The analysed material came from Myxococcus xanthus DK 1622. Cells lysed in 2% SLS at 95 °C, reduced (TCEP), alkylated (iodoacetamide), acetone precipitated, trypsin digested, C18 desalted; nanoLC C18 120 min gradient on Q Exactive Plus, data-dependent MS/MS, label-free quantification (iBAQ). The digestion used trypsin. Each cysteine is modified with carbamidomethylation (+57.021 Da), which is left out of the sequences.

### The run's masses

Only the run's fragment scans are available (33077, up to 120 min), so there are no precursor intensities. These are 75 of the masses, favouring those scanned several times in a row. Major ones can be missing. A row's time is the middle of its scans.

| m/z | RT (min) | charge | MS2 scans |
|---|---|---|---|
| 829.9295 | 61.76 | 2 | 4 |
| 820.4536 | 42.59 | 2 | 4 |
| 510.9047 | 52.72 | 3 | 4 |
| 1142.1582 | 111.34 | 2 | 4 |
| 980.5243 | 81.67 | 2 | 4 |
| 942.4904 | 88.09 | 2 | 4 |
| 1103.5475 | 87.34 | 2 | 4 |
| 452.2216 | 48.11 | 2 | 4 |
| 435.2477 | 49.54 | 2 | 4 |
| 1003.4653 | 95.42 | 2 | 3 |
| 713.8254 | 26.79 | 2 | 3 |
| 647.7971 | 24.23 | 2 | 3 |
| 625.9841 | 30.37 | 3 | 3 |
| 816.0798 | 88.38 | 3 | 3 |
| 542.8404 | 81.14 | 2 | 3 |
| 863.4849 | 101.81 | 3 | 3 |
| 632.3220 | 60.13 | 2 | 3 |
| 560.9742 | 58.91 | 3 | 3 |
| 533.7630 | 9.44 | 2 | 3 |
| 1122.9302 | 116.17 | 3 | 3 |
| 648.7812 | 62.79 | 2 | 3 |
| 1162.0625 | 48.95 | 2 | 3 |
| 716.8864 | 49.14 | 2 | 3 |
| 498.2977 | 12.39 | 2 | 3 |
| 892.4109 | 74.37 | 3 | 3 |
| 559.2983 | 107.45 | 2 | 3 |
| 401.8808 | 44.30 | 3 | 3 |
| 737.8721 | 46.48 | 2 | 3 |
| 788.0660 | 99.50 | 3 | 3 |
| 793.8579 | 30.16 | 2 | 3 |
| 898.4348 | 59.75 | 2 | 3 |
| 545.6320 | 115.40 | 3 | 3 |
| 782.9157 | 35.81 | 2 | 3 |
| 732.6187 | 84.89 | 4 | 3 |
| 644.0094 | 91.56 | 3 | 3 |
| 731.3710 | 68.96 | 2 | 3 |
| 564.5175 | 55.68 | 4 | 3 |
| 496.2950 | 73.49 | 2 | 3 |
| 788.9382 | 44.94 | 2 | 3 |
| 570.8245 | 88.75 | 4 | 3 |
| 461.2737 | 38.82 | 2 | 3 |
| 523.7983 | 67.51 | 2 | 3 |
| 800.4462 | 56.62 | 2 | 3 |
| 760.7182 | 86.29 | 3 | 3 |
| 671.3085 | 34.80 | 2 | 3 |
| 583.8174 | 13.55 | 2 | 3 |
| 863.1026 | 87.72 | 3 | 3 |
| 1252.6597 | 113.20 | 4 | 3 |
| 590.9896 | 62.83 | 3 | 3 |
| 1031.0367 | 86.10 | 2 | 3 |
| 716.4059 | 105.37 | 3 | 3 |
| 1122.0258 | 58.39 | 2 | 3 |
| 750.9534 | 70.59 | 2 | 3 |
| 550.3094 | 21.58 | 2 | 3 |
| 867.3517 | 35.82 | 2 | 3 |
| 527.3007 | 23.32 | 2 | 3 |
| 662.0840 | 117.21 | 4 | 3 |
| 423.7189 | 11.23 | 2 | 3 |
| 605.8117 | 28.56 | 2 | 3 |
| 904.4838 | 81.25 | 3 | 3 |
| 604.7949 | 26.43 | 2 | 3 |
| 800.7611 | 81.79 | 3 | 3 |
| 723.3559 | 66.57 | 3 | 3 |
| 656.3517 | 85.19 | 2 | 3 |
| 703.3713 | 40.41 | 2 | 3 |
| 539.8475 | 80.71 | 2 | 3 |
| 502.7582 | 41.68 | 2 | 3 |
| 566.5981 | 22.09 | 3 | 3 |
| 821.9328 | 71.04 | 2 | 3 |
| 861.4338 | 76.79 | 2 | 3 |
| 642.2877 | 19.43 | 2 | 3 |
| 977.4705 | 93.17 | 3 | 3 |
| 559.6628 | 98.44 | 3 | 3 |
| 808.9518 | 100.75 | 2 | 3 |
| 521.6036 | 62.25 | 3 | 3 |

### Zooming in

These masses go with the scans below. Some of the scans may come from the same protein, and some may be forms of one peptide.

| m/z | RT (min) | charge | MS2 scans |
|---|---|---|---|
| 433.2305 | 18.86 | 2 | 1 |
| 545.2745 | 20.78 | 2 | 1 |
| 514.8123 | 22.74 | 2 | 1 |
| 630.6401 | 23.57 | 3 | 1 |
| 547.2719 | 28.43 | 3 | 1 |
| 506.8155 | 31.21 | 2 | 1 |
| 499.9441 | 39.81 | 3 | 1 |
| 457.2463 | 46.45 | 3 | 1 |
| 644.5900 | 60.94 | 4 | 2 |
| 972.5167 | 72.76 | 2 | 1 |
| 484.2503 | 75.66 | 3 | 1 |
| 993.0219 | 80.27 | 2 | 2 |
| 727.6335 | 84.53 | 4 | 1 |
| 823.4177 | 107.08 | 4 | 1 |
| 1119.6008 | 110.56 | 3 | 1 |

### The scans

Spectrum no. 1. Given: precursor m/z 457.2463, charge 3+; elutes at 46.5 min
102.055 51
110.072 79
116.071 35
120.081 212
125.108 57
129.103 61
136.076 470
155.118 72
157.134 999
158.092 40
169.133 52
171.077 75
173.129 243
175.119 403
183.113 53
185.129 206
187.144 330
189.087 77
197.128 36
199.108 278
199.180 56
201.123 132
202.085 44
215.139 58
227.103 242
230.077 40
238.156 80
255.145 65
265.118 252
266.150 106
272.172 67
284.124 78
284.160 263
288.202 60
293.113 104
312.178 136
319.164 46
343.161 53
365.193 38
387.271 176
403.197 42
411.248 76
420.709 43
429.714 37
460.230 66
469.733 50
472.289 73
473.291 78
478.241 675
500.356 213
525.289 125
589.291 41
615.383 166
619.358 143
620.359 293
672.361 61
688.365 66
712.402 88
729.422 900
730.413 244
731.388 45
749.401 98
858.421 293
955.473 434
Peak identities: [(175.12, "y1 +R"), (312.18, "y2 +H"), (411.25, "y3 +V"), (525.29, "y4 +N"), (672.36, "y5 +F"), (365.19, "y6^2 +G"), (858.42, "y7 +E"), (429.71, "y7^2"), (955.47, "y8 +P"), (478.24, "y8^2"), (201.12, "b2 +LS"), (158.09, "y1-17"), (420.71, "y7-18^2"), (183.11, "b2-18"), (284.16, "b3-18"), (173.13, "a2"), (284.12, "int PEG"), (102.06, "immonium E"), (110.07, "immonium H"), (120.08, "immonium F")]
ID: LSTLPEGFNVHR
Certainty: 99%
Protein: oxoglutarate dehydrogenase (succinyl-transferring) (sucA, Q1CZK3)
Looks chimeric with: AINDIVLR/2 at m/z 457.28, with b2 185.13, y2 288.20, y3 387.27, y4 500.36, y5 615.38, y6 729.42

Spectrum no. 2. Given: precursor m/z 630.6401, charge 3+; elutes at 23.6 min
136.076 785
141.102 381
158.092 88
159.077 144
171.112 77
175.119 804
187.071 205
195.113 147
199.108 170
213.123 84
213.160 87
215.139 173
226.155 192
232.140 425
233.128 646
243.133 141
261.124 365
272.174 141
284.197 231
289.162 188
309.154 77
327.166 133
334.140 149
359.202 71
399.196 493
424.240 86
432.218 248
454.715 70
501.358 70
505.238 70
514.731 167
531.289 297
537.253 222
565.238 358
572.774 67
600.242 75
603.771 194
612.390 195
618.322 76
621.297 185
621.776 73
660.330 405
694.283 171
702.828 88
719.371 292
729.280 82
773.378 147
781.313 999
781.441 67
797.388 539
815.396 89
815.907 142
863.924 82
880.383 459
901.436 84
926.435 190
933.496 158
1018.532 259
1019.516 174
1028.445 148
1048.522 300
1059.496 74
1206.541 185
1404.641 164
Peak identities: [(175.12, "y1 +R"), (565.24, "y4 +TCE"), (694.28, "y5 +E"), (781.31, "y6 +S"), (880.38, "y7 +V"), (1206.54, "y10 +PTQ"), (603.77, "y10^2"), (1404.64, "y12 +PT"), (702.83, "y12^2"), (815.40, "y14^2 +PK"), (863.92, "y15^2 +P"), (261.12, "b2 +YP"), (158.09, "y1-17"), (233.13, "a2"), (309.15, "int PTQ-18"), (327.17, "int PTQ"), (136.08, "immonium Y")]
ID: YPPKPTPTQVSETCER
Certainty: 99%
Protein: PNPLA domain-containing protein (MXAN_3565, Q1D6G8)

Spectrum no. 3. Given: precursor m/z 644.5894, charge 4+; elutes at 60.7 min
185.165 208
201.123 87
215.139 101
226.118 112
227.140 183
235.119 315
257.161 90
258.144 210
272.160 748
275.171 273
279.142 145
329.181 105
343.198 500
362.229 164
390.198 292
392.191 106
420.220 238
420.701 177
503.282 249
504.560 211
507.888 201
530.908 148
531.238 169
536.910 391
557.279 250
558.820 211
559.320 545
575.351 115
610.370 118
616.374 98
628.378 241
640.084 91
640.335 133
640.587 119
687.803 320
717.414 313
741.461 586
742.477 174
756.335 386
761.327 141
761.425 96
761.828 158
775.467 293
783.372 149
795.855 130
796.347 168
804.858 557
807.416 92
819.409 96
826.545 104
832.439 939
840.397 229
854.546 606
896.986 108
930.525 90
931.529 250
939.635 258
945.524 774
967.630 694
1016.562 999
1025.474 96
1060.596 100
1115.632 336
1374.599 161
Peak identities: [(420.22, "y4"), (557.28, "y5 +H"), (279.14, "y5^2"), (783.37, "y7 +PE"), (392.19, "y7^2"), (840.40, "y8 +G"), (420.70, "y8^2"), (1025.47, "y10 +GQ"), (1374.60, "y13 +GYE"), (687.80, "y13^2"), (756.34, "y14^2 +H"), (504.56, "y14^3"), (804.86, "y15^2 +P"), (536.91, "y15^3"), (628.38, "b6"), (741.46, "b7 +L"), (854.55, "b8 +L"), (967.63, "b9 +L"), (896.99, "b17^2"), (945.52, "b18^2 +P"), (795.86, "y15-18^2"), (796.35, "y15-17^2"), (610.37, "b6-18"), (362.23, "b7-18^2"), (826.55, "a8"), (939.64, "a9"), (640.08, "p-18^4"), (640.34, "p-17^4"), (201.12, "int LS"), (215.14, "int LT"), (235.12, "int PH"), (258.14, "int LSG"), (272.16, "int GLT"), (640.59, "p-17^4 iso1")]
ID: RLSGLTLLLPHGYEGQGPEHSSAR
Certainty: 99%
Protein: oxoglutarate dehydrogenase (succinyl-transferring) (sucA, Q1CZK3)

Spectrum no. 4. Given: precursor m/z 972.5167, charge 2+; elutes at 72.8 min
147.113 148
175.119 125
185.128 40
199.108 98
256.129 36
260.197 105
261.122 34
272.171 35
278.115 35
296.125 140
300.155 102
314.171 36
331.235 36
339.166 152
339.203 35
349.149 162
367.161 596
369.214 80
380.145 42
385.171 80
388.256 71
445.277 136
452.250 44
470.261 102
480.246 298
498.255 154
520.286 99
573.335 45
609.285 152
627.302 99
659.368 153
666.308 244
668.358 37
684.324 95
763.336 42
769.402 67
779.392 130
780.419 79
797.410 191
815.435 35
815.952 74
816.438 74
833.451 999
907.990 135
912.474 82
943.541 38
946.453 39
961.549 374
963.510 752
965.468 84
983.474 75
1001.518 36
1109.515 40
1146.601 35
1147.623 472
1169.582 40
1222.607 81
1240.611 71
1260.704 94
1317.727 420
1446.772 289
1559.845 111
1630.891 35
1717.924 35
Peak identities: [(147.11, "y1 +K"), (260.20, "y2 +L"), (331.24, "y3 +A"), (388.26, "y4 +G"), (445.28, "y5 +G"), (573.34, "y6 +Q"), (833.45, "y8 +PY"), (961.55, "y9 +K"), (1147.62, "y10 +W"), (1260.70, "y11 +L"), (1317.73, "y12 +G"), (659.37, "y12^2"), (1446.77, "y13 +E"), (1559.85, "y14 +L"), (780.42, "y14^2"), (1630.89, "y15 +A"), (815.95, "y15^2"), (1717.92, "y16 +S"), (907.99, "y17^2 +P"), (385.17, "b4"), (498.26, "b5 +L"), (627.30, "b6 +E"), (684.32, "b7 +G"), (797.41, "b8 +L"), (983.47, "b9 +W"), (296.13, "b3-18"), (367.16, "b4-18"), (480.25, "b5-18"), (609.29, "b6-18"), (666.31, "b7-18"), (779.39, "b8-18"), (965.47, "b9-18"), (199.11, "a2"), (470.26, "a5"), (963.51, "p-18^2"), (185.13, "int AL"), (256.13, "int PSA"), (261.12, "int PY"), (300.16, "int LEG"), (314.17, "int ALE"), (349.15, "int YQG"), (369.21, "int PSAL")]
ID: EPSALEGLWKPYQGGALK
Certainty: 99%
Protein: oxoglutarate dehydrogenase (succinyl-transferring) (sucA, Q1CZK3)

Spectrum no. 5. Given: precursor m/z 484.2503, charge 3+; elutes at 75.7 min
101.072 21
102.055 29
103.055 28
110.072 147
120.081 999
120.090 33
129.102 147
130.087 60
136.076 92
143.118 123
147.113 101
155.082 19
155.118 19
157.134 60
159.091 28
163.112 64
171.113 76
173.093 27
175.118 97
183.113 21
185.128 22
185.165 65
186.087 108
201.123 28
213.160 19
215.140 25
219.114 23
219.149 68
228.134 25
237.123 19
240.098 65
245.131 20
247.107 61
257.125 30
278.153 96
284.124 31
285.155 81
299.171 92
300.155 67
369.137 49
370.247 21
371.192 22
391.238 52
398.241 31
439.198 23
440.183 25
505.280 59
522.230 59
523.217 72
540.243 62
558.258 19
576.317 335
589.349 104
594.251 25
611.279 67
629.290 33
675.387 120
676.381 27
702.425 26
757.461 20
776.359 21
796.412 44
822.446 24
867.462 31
Peak identities: [(147.11, "y1 +K"), (278.15, "y2 +M"), (391.24, "y3 +L"), (505.28, "y4 +N"), (576.32, "y5 +A"), (675.39, "y6 +V"), (257.13, "b2 +QQ"), (558.26, "b5 +EAT"), (629.29, "b6 +A"), (776.36, "b7 +F"), (129.10, "y1-18"), (130.09, "y1-17"), (240.10, "b2-17"), (369.14, "b3-17"), (439.20, "b4-18"), (440.18, "b4-17"), (540.24, "b5-18"), (611.28, "b6-18"), (101.07, "a1"), (143.12, "int VA-28"), (155.08, "int AT-18"), (171.11, "int VA"), (173.09, "int AT"), (186.09, "int AN"), (219.11, "int AF"), (228.13, "int NL"), (245.13, "int LM"), (285.16, "int VAN"), (299.17, "int ANL"), (398.24, "int VANL"), (102.06, "immonium E"), (120.08, "immonium F")]
ID: QQEATAFVANLMK
Certainty: 99%
Protein: Uncharacterized protein (MXAN_2457, Q1D9J3)

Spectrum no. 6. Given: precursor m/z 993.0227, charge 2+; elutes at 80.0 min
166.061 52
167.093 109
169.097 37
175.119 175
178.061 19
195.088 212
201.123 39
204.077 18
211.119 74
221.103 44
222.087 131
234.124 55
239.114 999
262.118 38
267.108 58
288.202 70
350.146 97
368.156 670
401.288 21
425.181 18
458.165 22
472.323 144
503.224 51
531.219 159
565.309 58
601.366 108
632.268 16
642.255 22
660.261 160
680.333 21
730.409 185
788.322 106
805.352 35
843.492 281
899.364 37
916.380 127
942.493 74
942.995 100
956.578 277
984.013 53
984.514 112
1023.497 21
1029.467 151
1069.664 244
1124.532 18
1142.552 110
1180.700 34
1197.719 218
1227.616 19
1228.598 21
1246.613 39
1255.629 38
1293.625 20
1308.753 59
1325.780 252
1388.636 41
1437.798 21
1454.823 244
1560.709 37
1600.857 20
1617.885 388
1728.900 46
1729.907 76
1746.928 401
Peak identities: [(175.12, "y1 +R"), (288.20, "y2 +L"), (401.29, "y3 +I"), (472.32, "y4 +A"), (601.37, "y5 +E"), (730.41, "y6 +E"), (843.49, "y7 +I"), (956.58, "y8 +I"), (1069.66, "y9 +L"), (1197.72, "y10 +Q"), (1325.78, "y11 +Q"), (1454.82, "y12 +E"), (1617.89, "y13 +Y"), (1746.93, "y14 +E"), (942.49, "y15^2 +H"), (239.11, "b2 +TH"), (368.16, "b3 +E"), (531.22, "b4 +Y"), (660.26, "b5 +E"), (788.32, "b6 +Q"), (916.38, "b7 +Q"), (1029.47, "b8 +L"), (1142.55, "b9 +I"), (1255.63, "b10 +I"), (1180.70, "y10-17"), (1308.75, "y11-17"), (1437.80, "y12-17"), (1600.86, "y13-17"), (1729.91, "y14-17"), (221.10, "b2-18"), (350.15, "b3-18"), (642.26, "b5-18"), (1124.53, "b9-18"), (211.12, "a2"), (503.22, "a4"), (632.27, "a5"), (984.01, "p-18^2"), (984.51, "p-17^2"), (267.11, "int HE"), (943.00, "y15^2 iso1")]
ID: THEYEQQLIIEEAILR
Certainty: 99%
Protein: oxoglutarate dehydrogenase (succinyl-transferring) (sucA, Q1CZK3)

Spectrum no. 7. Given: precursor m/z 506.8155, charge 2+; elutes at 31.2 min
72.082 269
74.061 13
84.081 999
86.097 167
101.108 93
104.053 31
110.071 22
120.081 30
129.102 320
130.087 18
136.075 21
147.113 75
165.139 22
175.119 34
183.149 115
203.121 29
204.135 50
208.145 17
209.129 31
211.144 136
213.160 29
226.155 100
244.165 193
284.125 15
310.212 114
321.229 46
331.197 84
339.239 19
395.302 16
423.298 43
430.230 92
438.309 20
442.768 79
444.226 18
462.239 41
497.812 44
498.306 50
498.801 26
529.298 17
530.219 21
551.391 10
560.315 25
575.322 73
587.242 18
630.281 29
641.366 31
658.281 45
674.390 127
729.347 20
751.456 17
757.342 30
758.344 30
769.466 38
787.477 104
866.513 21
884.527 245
Peak identities: [(147.11, "y1 +K"), (244.17, "y2 +P"), (331.20, "y3 +S"), (462.24, "y4 +M"), (575.32, "y5 +I"), (674.39, "y6 +V"), (787.48, "y7 +L"), (884.53, "y8 +P"), (442.77, "y8^2"), (226.16, "b2 +KP"), (339.24, "b3 +L"), (438.31, "b4 +V"), (551.39, "b5 +I"), (769.47, "b7 +MS"), (866.51, "b8 +P"), (129.10, "y1-18"), (130.09, "y1-17"), (444.23, "y4-18"), (208.15, "b2-18"), (209.13, "b2-17"), (321.23, "b3-18"), (211.14, "b4-17^2"), (751.46, "b7-18"), (101.11, "a1"), (497.81, "p-18^2"), (498.31, "p-17^2"), (213.16, "int LV"), (310.21, "int PLV"), (423.30, "int PLVI"), (641.37, "int PLVIMS"), (72.08, "immonium V"), (84.08, "immonium K-17"), (86.10, "immonium L/I"), (104.05, "immonium M")]
ID: KPLVIMSPK
Certainty: 99%
Protein: oxoglutarate dehydrogenase (succinyl-transferring) (sucA, Q1CZK3)
Looks chimeric with: REEDGAVVMVPEGK/3 at m/z 505.92, with y2 204.14, y4 430.23, y5 529.30, b4 530.22, b5 587.24, b6 658.28, b7 757.34

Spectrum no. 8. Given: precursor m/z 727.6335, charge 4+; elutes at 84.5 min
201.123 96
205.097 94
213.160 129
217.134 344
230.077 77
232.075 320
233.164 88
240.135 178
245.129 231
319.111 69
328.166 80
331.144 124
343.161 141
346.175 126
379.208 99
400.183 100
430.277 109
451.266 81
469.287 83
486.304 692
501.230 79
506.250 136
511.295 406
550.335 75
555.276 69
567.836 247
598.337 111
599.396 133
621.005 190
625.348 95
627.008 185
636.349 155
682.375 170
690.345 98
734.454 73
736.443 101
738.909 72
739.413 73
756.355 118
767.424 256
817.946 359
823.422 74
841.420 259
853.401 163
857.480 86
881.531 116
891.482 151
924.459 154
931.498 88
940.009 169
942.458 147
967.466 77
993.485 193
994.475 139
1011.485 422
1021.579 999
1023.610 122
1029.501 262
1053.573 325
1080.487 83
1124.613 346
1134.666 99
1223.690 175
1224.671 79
Peak identities: [(486.30, "y4"), (599.40, "y5 +L"), (736.44, "y6 +H"), (1021.58, "y9 +PST"), (511.30, "y9^2"), (1134.67, "y10 +L"), (567.84, "y10^2"), (625.35, "y11^2 +D"), (682.38, "y12^2 +N"), (738.91, "y13^2 +L"), (767.42, "y14^2 +G"), (817.95, "y15^2 +T"), (891.48, "y16^2 +F"), (940.01, "y17^2 +P"), (627.01, "y17^3"), (213.16, "b2 +VI"), (598.34, "b5 +FHT"), (841.42, "b8 +AGD"), (942.46, "b9 +T"), (1029.50, "b10 +S"), (931.50, "y17-17^2"), (924.46, "b9-18"), (1011.49, "b10-18"), (506.25, "b10-18^2"), (217.13, "int PF-28"), (230.08, "int ND"), (245.13, "int PF"), (328.17, "int PFT-18"), (343.16, "int LND"), (346.18, "int PFT"), (400.18, "int GLND"), (739.41, "y13^2 iso1")]
ID: VIFHTAGDTSPFTGLNDLPSTHLPLTR
Certainty: 99%
Protein: PNPLA domain-containing protein (MXAN_3565, Q1D6G8)

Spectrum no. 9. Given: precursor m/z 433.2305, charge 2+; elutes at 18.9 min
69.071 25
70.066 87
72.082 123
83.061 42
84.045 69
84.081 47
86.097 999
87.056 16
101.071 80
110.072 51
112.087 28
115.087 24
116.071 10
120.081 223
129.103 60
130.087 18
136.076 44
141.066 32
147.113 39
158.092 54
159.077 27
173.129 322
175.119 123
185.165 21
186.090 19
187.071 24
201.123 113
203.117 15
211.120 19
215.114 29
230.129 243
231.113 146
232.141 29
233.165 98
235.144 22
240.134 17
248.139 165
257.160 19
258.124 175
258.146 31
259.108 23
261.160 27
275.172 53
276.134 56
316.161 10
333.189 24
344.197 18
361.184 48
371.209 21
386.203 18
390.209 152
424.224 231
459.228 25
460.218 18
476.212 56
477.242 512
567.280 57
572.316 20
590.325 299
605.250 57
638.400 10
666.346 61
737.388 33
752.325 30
Peak identities: [(175.12, "y1 +R"), (232.14, "y2 +G"), (333.19, "y3 +T"), (390.21, "y4 +G"), (477.24, "y5 +S"), (590.33, "y6 +I"), (737.39, "y7 +F"), (276.13, "b2 +QF"), (158.09, "y1-17"), (215.11, "y2-17"), (316.16, "y3-17"), (460.22, "y5-17"), (572.32, "y6-18"), (258.12, "b2-18"), (259.11, "b2-17"), (371.21, "b3-18"), (459.23, "b4-17"), (101.07, "a1"), (248.14, "a2"), (424.22, "p-18^2"), (141.07, "int GT-18"), (159.08, "int GT"), (173.13, "int IS-28"), (201.12, "int IS"), (233.17, "int FI-28"), (240.13, "int ISG-18"), (258.15, "int ISG"), (261.16, "int FI"), (84.05, "immonium Q-17"), (86.10, "immonium L/I"), (112.09, "immonium R-17"), (120.08, "immonium F")]
ID: QFISGTGR
Certainty: 99%
Protein: oxoglutarate dehydrogenase (succinyl-transferring) (sucA, Q1CZK3)

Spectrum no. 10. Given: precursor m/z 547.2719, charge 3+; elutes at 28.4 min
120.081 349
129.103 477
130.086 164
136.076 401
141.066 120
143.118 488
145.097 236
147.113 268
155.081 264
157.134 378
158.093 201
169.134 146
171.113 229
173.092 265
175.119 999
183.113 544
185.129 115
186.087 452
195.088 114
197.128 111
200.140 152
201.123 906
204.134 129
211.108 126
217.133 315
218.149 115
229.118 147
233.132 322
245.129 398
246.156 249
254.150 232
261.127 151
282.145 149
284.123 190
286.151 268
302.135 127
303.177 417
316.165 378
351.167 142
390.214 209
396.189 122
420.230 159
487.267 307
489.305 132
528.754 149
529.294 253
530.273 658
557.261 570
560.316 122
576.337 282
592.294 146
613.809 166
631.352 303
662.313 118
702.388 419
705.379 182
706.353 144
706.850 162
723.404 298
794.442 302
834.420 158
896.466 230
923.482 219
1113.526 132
Peak identities: [(175.12, "y1 +R"), (560.32, "y5"), (631.35, "y6 +A"), (702.39, "y7 +A"), (420.23, "y8^2 +H"), (896.47, "y9 +G"), (528.75, "y10^2 +C"), (1113.53, "y11 +G"), (557.26, "y11^2"), (613.81, "y12^2 +I"), (706.35, "y14^2 +AN"), (229.12, "b2 +EV"), (158.09, "y1-17"), (245.13, "y2-17"), (662.31, "y13-17^2"), (211.11, "b2-18"), (282.15, "b3-18"), (396.19, "b4-18"), (201.12, "a2"), (706.85, "y14^2 iso1")]
ID: EVANIGCGHAANALSR
Certainty: 99%
Protein: Fibril biogenesis regulator DifG (difG, Q1CXR5)

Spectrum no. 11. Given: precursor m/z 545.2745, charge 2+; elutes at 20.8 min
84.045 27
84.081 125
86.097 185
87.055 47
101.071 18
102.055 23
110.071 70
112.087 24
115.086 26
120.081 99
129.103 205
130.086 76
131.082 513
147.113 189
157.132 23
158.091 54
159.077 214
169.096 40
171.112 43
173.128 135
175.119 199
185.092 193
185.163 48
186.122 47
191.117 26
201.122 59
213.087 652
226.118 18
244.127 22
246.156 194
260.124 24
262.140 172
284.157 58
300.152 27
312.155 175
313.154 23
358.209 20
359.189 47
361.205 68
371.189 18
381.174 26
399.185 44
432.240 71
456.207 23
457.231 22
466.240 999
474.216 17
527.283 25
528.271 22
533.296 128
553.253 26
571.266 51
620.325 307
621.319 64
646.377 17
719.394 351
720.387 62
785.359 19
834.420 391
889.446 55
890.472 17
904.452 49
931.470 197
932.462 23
Peak identities: [(147.11, "y1 +K"), (262.14, "y2 +D"), (361.21, "y3 +V"), (533.30, "y5 +TA"), (620.33, "y6 +S"), (719.39, "y7 +V"), (834.42, "y8 +D"), (931.47, "y9 +P"), (466.24, "y9^2"), (159.08, "b2 +SA"), (129.10, "y1-18"), (130.09, "y1-17"), (244.13, "y2-18"), (457.23, "y9-18^2"), (131.08, "a2"), (169.10, "int AP"), (171.11, "int AV"), (185.09, "int PD-28"), (213.09, "int PD"), (260.12, "int STA"), (312.16, "int PDV"), (399.19, "int PDVS"), (84.08, "immonium K-17")]
ID: SAPDVSTAVDK
Certainty: 99%
Protein: oxoglutarate dehydrogenase (succinyl-transferring) (sucA, Q1CZK3)

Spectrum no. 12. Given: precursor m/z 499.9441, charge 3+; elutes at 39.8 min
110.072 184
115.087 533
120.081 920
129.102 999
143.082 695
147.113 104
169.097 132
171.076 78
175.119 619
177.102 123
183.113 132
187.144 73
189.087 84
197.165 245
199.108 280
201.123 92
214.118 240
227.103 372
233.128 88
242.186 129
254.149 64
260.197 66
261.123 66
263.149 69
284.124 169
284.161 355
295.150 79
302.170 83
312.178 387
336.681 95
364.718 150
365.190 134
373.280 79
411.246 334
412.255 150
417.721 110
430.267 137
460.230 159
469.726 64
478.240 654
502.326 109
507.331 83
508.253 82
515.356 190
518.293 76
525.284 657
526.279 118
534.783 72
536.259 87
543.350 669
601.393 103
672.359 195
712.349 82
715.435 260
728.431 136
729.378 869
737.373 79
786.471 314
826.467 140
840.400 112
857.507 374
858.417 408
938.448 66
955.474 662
Compared with scan 1, the neutral mass is about 128.09 Da heavier. Shared peaks include that scan's y2, y3, y4, y5, y6^2, y7, y8 and y8^2.
Peak identities: [(175.12, "y1 +R"), (312.18, "y2 +H"), (411.25, "y3 +V"), (525.28, "y4 +N"), (263.15, "y4^2"), (672.36, "y5 +F"), (336.68, "y5^2"), (729.38, "y6 +G"), (365.19, "y6^2"), (858.42, "y7 +E"), (955.47, "y8 +P"), (478.24, "y8^2"), (534.78, "y9^2 +L"), (242.19, "b2 +KL"), (430.27, "b4 +ST"), (543.35, "b5 +L"), (826.47, "b8 +PEG"), (295.15, "y2-17"), (712.35, "y6-17"), (938.45, "y8-17"), (469.73, "y8-17^2"), (412.26, "b4-18"), (515.36, "a5"), (171.08, "int ST-18"), (183.11, "int LS-18"), (189.09, "int ST"), (199.11, "int PE-28"), (201.12, "int LS"), (227.10, "int PE"), (284.12, "int PEG"), (284.16, "int LST-18"), (302.17, "int LST"), (110.07, "immonium H"), (120.08, "immonium F")]
ID: KLSTLPEGFNVHR
Certainty: 99%
Protein: oxoglutarate dehydrogenase (succinyl-transferring) (sucA, Q1CZK3)
Looks chimeric with: AAAANVELLK/2 at m/z 500.30, with b2 143.08, y1 147.11, b3 214.12, y2 260.20, y3 373.28, y4 502.33, y5 601.39, y6 715.44, y7 786.47, y8 857.51

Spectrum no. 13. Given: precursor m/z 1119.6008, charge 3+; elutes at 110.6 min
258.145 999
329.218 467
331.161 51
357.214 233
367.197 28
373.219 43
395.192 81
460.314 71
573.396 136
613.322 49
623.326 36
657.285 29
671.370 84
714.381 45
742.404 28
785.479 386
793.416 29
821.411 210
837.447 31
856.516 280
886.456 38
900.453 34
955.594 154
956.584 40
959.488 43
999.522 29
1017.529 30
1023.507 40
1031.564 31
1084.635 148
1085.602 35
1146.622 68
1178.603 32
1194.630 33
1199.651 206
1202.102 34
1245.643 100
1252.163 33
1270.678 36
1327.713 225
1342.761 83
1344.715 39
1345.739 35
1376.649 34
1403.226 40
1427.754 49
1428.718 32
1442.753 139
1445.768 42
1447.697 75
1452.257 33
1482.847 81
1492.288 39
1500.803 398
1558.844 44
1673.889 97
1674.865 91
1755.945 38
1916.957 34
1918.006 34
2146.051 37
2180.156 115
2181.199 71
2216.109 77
Peak identities: [(460.31, "y4"), (573.40, "y5 +L"), (785.48, "y7 +PD"), (856.52, "y8 +A"), (955.59, "y9 +V"), (1084.64, "y10 +E"), (1199.65, "y11 +D"), (1270.68, "y12 +A"), (1327.71, "y13 +G"), (1442.75, "y14 +D"), (1755.95, "y17 +VTL"), (2180.16, "y21"), (1194.63, "y23^2 +AH"), (1252.16, "y24^2 +D"), (1452.26, "y28^2"), (1500.80, "y29^2 +P"), (258.15, "b3 +SLG"), (357.21, "b4 +V"), (1492.29, "y29-17^2"), (329.22, "a4"), (613.32, "int PVSTLD")]
ID: SLGVPVSTLDAHPVLDVTLDGADEVAPDLSLIK
Certainty: 50%
Could also be: SLGVPVSTLDAHPVLDVTIDGADEVAPDLSLIK, 50%
Leucine and isoleucine cannot be told apart here.
Protein: Ribose-5-phosphate isomerase A (rpiA, Q1D141)

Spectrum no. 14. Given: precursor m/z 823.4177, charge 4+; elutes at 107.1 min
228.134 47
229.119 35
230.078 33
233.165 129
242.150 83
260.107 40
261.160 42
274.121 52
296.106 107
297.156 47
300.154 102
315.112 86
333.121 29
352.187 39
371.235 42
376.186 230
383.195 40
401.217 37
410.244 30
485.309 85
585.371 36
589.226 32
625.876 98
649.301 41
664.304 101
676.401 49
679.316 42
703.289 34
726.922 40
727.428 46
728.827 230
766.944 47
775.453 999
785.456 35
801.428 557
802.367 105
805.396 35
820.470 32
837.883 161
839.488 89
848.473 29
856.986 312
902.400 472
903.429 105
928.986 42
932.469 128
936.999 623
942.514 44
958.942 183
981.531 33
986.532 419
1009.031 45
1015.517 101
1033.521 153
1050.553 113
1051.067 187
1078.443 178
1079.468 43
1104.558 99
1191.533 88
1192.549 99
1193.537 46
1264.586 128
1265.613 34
Peak identities: [(625.88, "y10^2"), (676.40, "y11^2 +T"), (726.92, "y12^2 +T"), (775.45, "y13^2 +P"), (856.99, "y14^2 +Y"), (937.00, "y15^2 +C"), (986.53, "y16^2 +V"), (1050.55, "y17^2 +Q"), (261.16, "b2 +FL"), (376.19, "b3 +D"), (649.30, "b5 +LC"), (1078.44, "b9"), (1191.53, "b10 +I"), (766.94, "y13-17^2"), (848.47, "y14-17^2"), (233.17, "a2"), (228.13, "int NI"), (229.12, "int LD"), (230.08, "int DN"), (242.15, "int IQ"), (260.11, "int VC"), (274.12, "int LC"), (297.16, "int PAQ"), (300.15, "int PTT"), (727.43, "y12^2 iso1")]
ID: FLDLCAEDNIQVCYPTTPAQIFHLLRR
Certainty: 90%
Protein: oxoglutarate dehydrogenase (succinyl-transferring) (sucA, Q1CZK3)
Looks chimeric with: RGSSYGAPHADEVEFAELICATMPAVEMVR/4 at m/z 824.14, with b7 679.32, y7 801.43, y8 932.47, y9 1033.52, y10 1104.56, y11 1264.59

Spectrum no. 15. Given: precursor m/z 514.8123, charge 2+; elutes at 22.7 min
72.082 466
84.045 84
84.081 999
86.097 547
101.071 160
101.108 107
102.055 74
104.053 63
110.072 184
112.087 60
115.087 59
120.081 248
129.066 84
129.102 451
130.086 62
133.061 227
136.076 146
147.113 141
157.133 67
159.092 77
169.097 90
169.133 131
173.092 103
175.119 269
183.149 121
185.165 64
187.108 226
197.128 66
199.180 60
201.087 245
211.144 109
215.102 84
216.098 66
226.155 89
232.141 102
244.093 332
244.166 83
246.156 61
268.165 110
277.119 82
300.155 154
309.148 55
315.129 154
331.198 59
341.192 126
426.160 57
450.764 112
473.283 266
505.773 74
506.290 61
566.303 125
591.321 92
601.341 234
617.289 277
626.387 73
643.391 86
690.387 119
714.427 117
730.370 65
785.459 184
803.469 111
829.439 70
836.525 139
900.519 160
Relative to scan 7, this peptide measures about 15.99 Da heavier. The peaks in common include scan 7's b2, y1, y2 and y3. Shifted by that mass: scan 7's b7 to 785.46, y5 to 591.32, y6 to 690.39, y7 to 803.47, y8 to 900.52.
Peak identities: [(147.11, "y1 +K"), (244.17, "y2 +P"), (331.20, "y3 +S"), (591.32, "y5 +IM(ox)"), (690.39, "y6 +V"), (803.47, "y7 +L"), (900.52, "y8 +P"), (450.76, "y8^2"), (226.16, "b2 +KP"), (785.46, "b7"), (129.10, "y1-18"), (130.09, "y1-17"), (626.39, "y6-64"), (836.53, "y8-64"), (211.14, "b4-17^2"), (101.11, "a1"), (72.08, "immonium V"), (84.08, "immonium K-17"), (86.10, "immonium L/I"), (104.05, "immonium M")]
ID: KPLVIM(ox)SPK
Certainty: 99%
Protein: oxoglutarate dehydrogenase (succinyl-transferring) (sucA, Q1CZK3)

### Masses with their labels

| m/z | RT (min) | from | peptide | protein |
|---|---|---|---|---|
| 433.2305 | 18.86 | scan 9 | QFISGTGR | sucA |
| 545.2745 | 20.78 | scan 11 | SAPDVSTAVDK | sucA |
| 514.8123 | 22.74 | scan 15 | KPLVIM(ox)SPK | sucA |
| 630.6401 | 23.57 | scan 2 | YPPKPTPTQVSETCER | PNPLA domain-containing protein (Q1D6G8) |
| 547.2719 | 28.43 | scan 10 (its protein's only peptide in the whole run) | EVANIGCGHAANALSR | difG (rests on one peptide) |
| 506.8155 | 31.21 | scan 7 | KPLVIMSPK | sucA |
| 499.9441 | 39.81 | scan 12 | KLSTLPEGFNVHR | sucA |
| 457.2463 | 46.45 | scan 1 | LSTLPEGFNVHR | sucA |
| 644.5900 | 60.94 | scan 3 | RLSGLTLLLPHGYEGQGPEHSSAR | sucA |
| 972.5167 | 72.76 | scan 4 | EPSALEGLWKPYQGGALK | sucA |
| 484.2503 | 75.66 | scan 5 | QQEATAFVANLMK | Uncharacterized protein (Q1D9J3) |
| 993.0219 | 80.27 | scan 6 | THEYEQQLIIEEAILR | sucA |
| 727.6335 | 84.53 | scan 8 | VIFHTAGDTSPFTGLNDLPSTHLPLTR | PNPLA domain-containing protein (Q1D6G8) |
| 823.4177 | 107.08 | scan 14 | FLDLCAEDNIQVCYPTTPAQIFHLLRR | sucA |
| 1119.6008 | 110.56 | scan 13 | SLGVPVSTLDAHPVLDVTLDGADEVAPDLSLIK (I or L uncertain) | rpiA |

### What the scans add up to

- Scans 1, 3, 4, 6, 7, 9, 11, 12, 14 and 15: 9 peptides of oxoglutarate dehydrogenase (succinyl-transferring) (sucA, Q1CZK3). These scans cover residues 544-572, 581-593, 665-672, 733-756, 760-786, 794-802 and 942-957 of its 963 residues.
- Scans 2 and 8: 2 peptides of PNPLA domain-containing protein (MXAN_3565, Q1D6G8). These scans cover residues 97-112 and 178-204 of its 352 residues.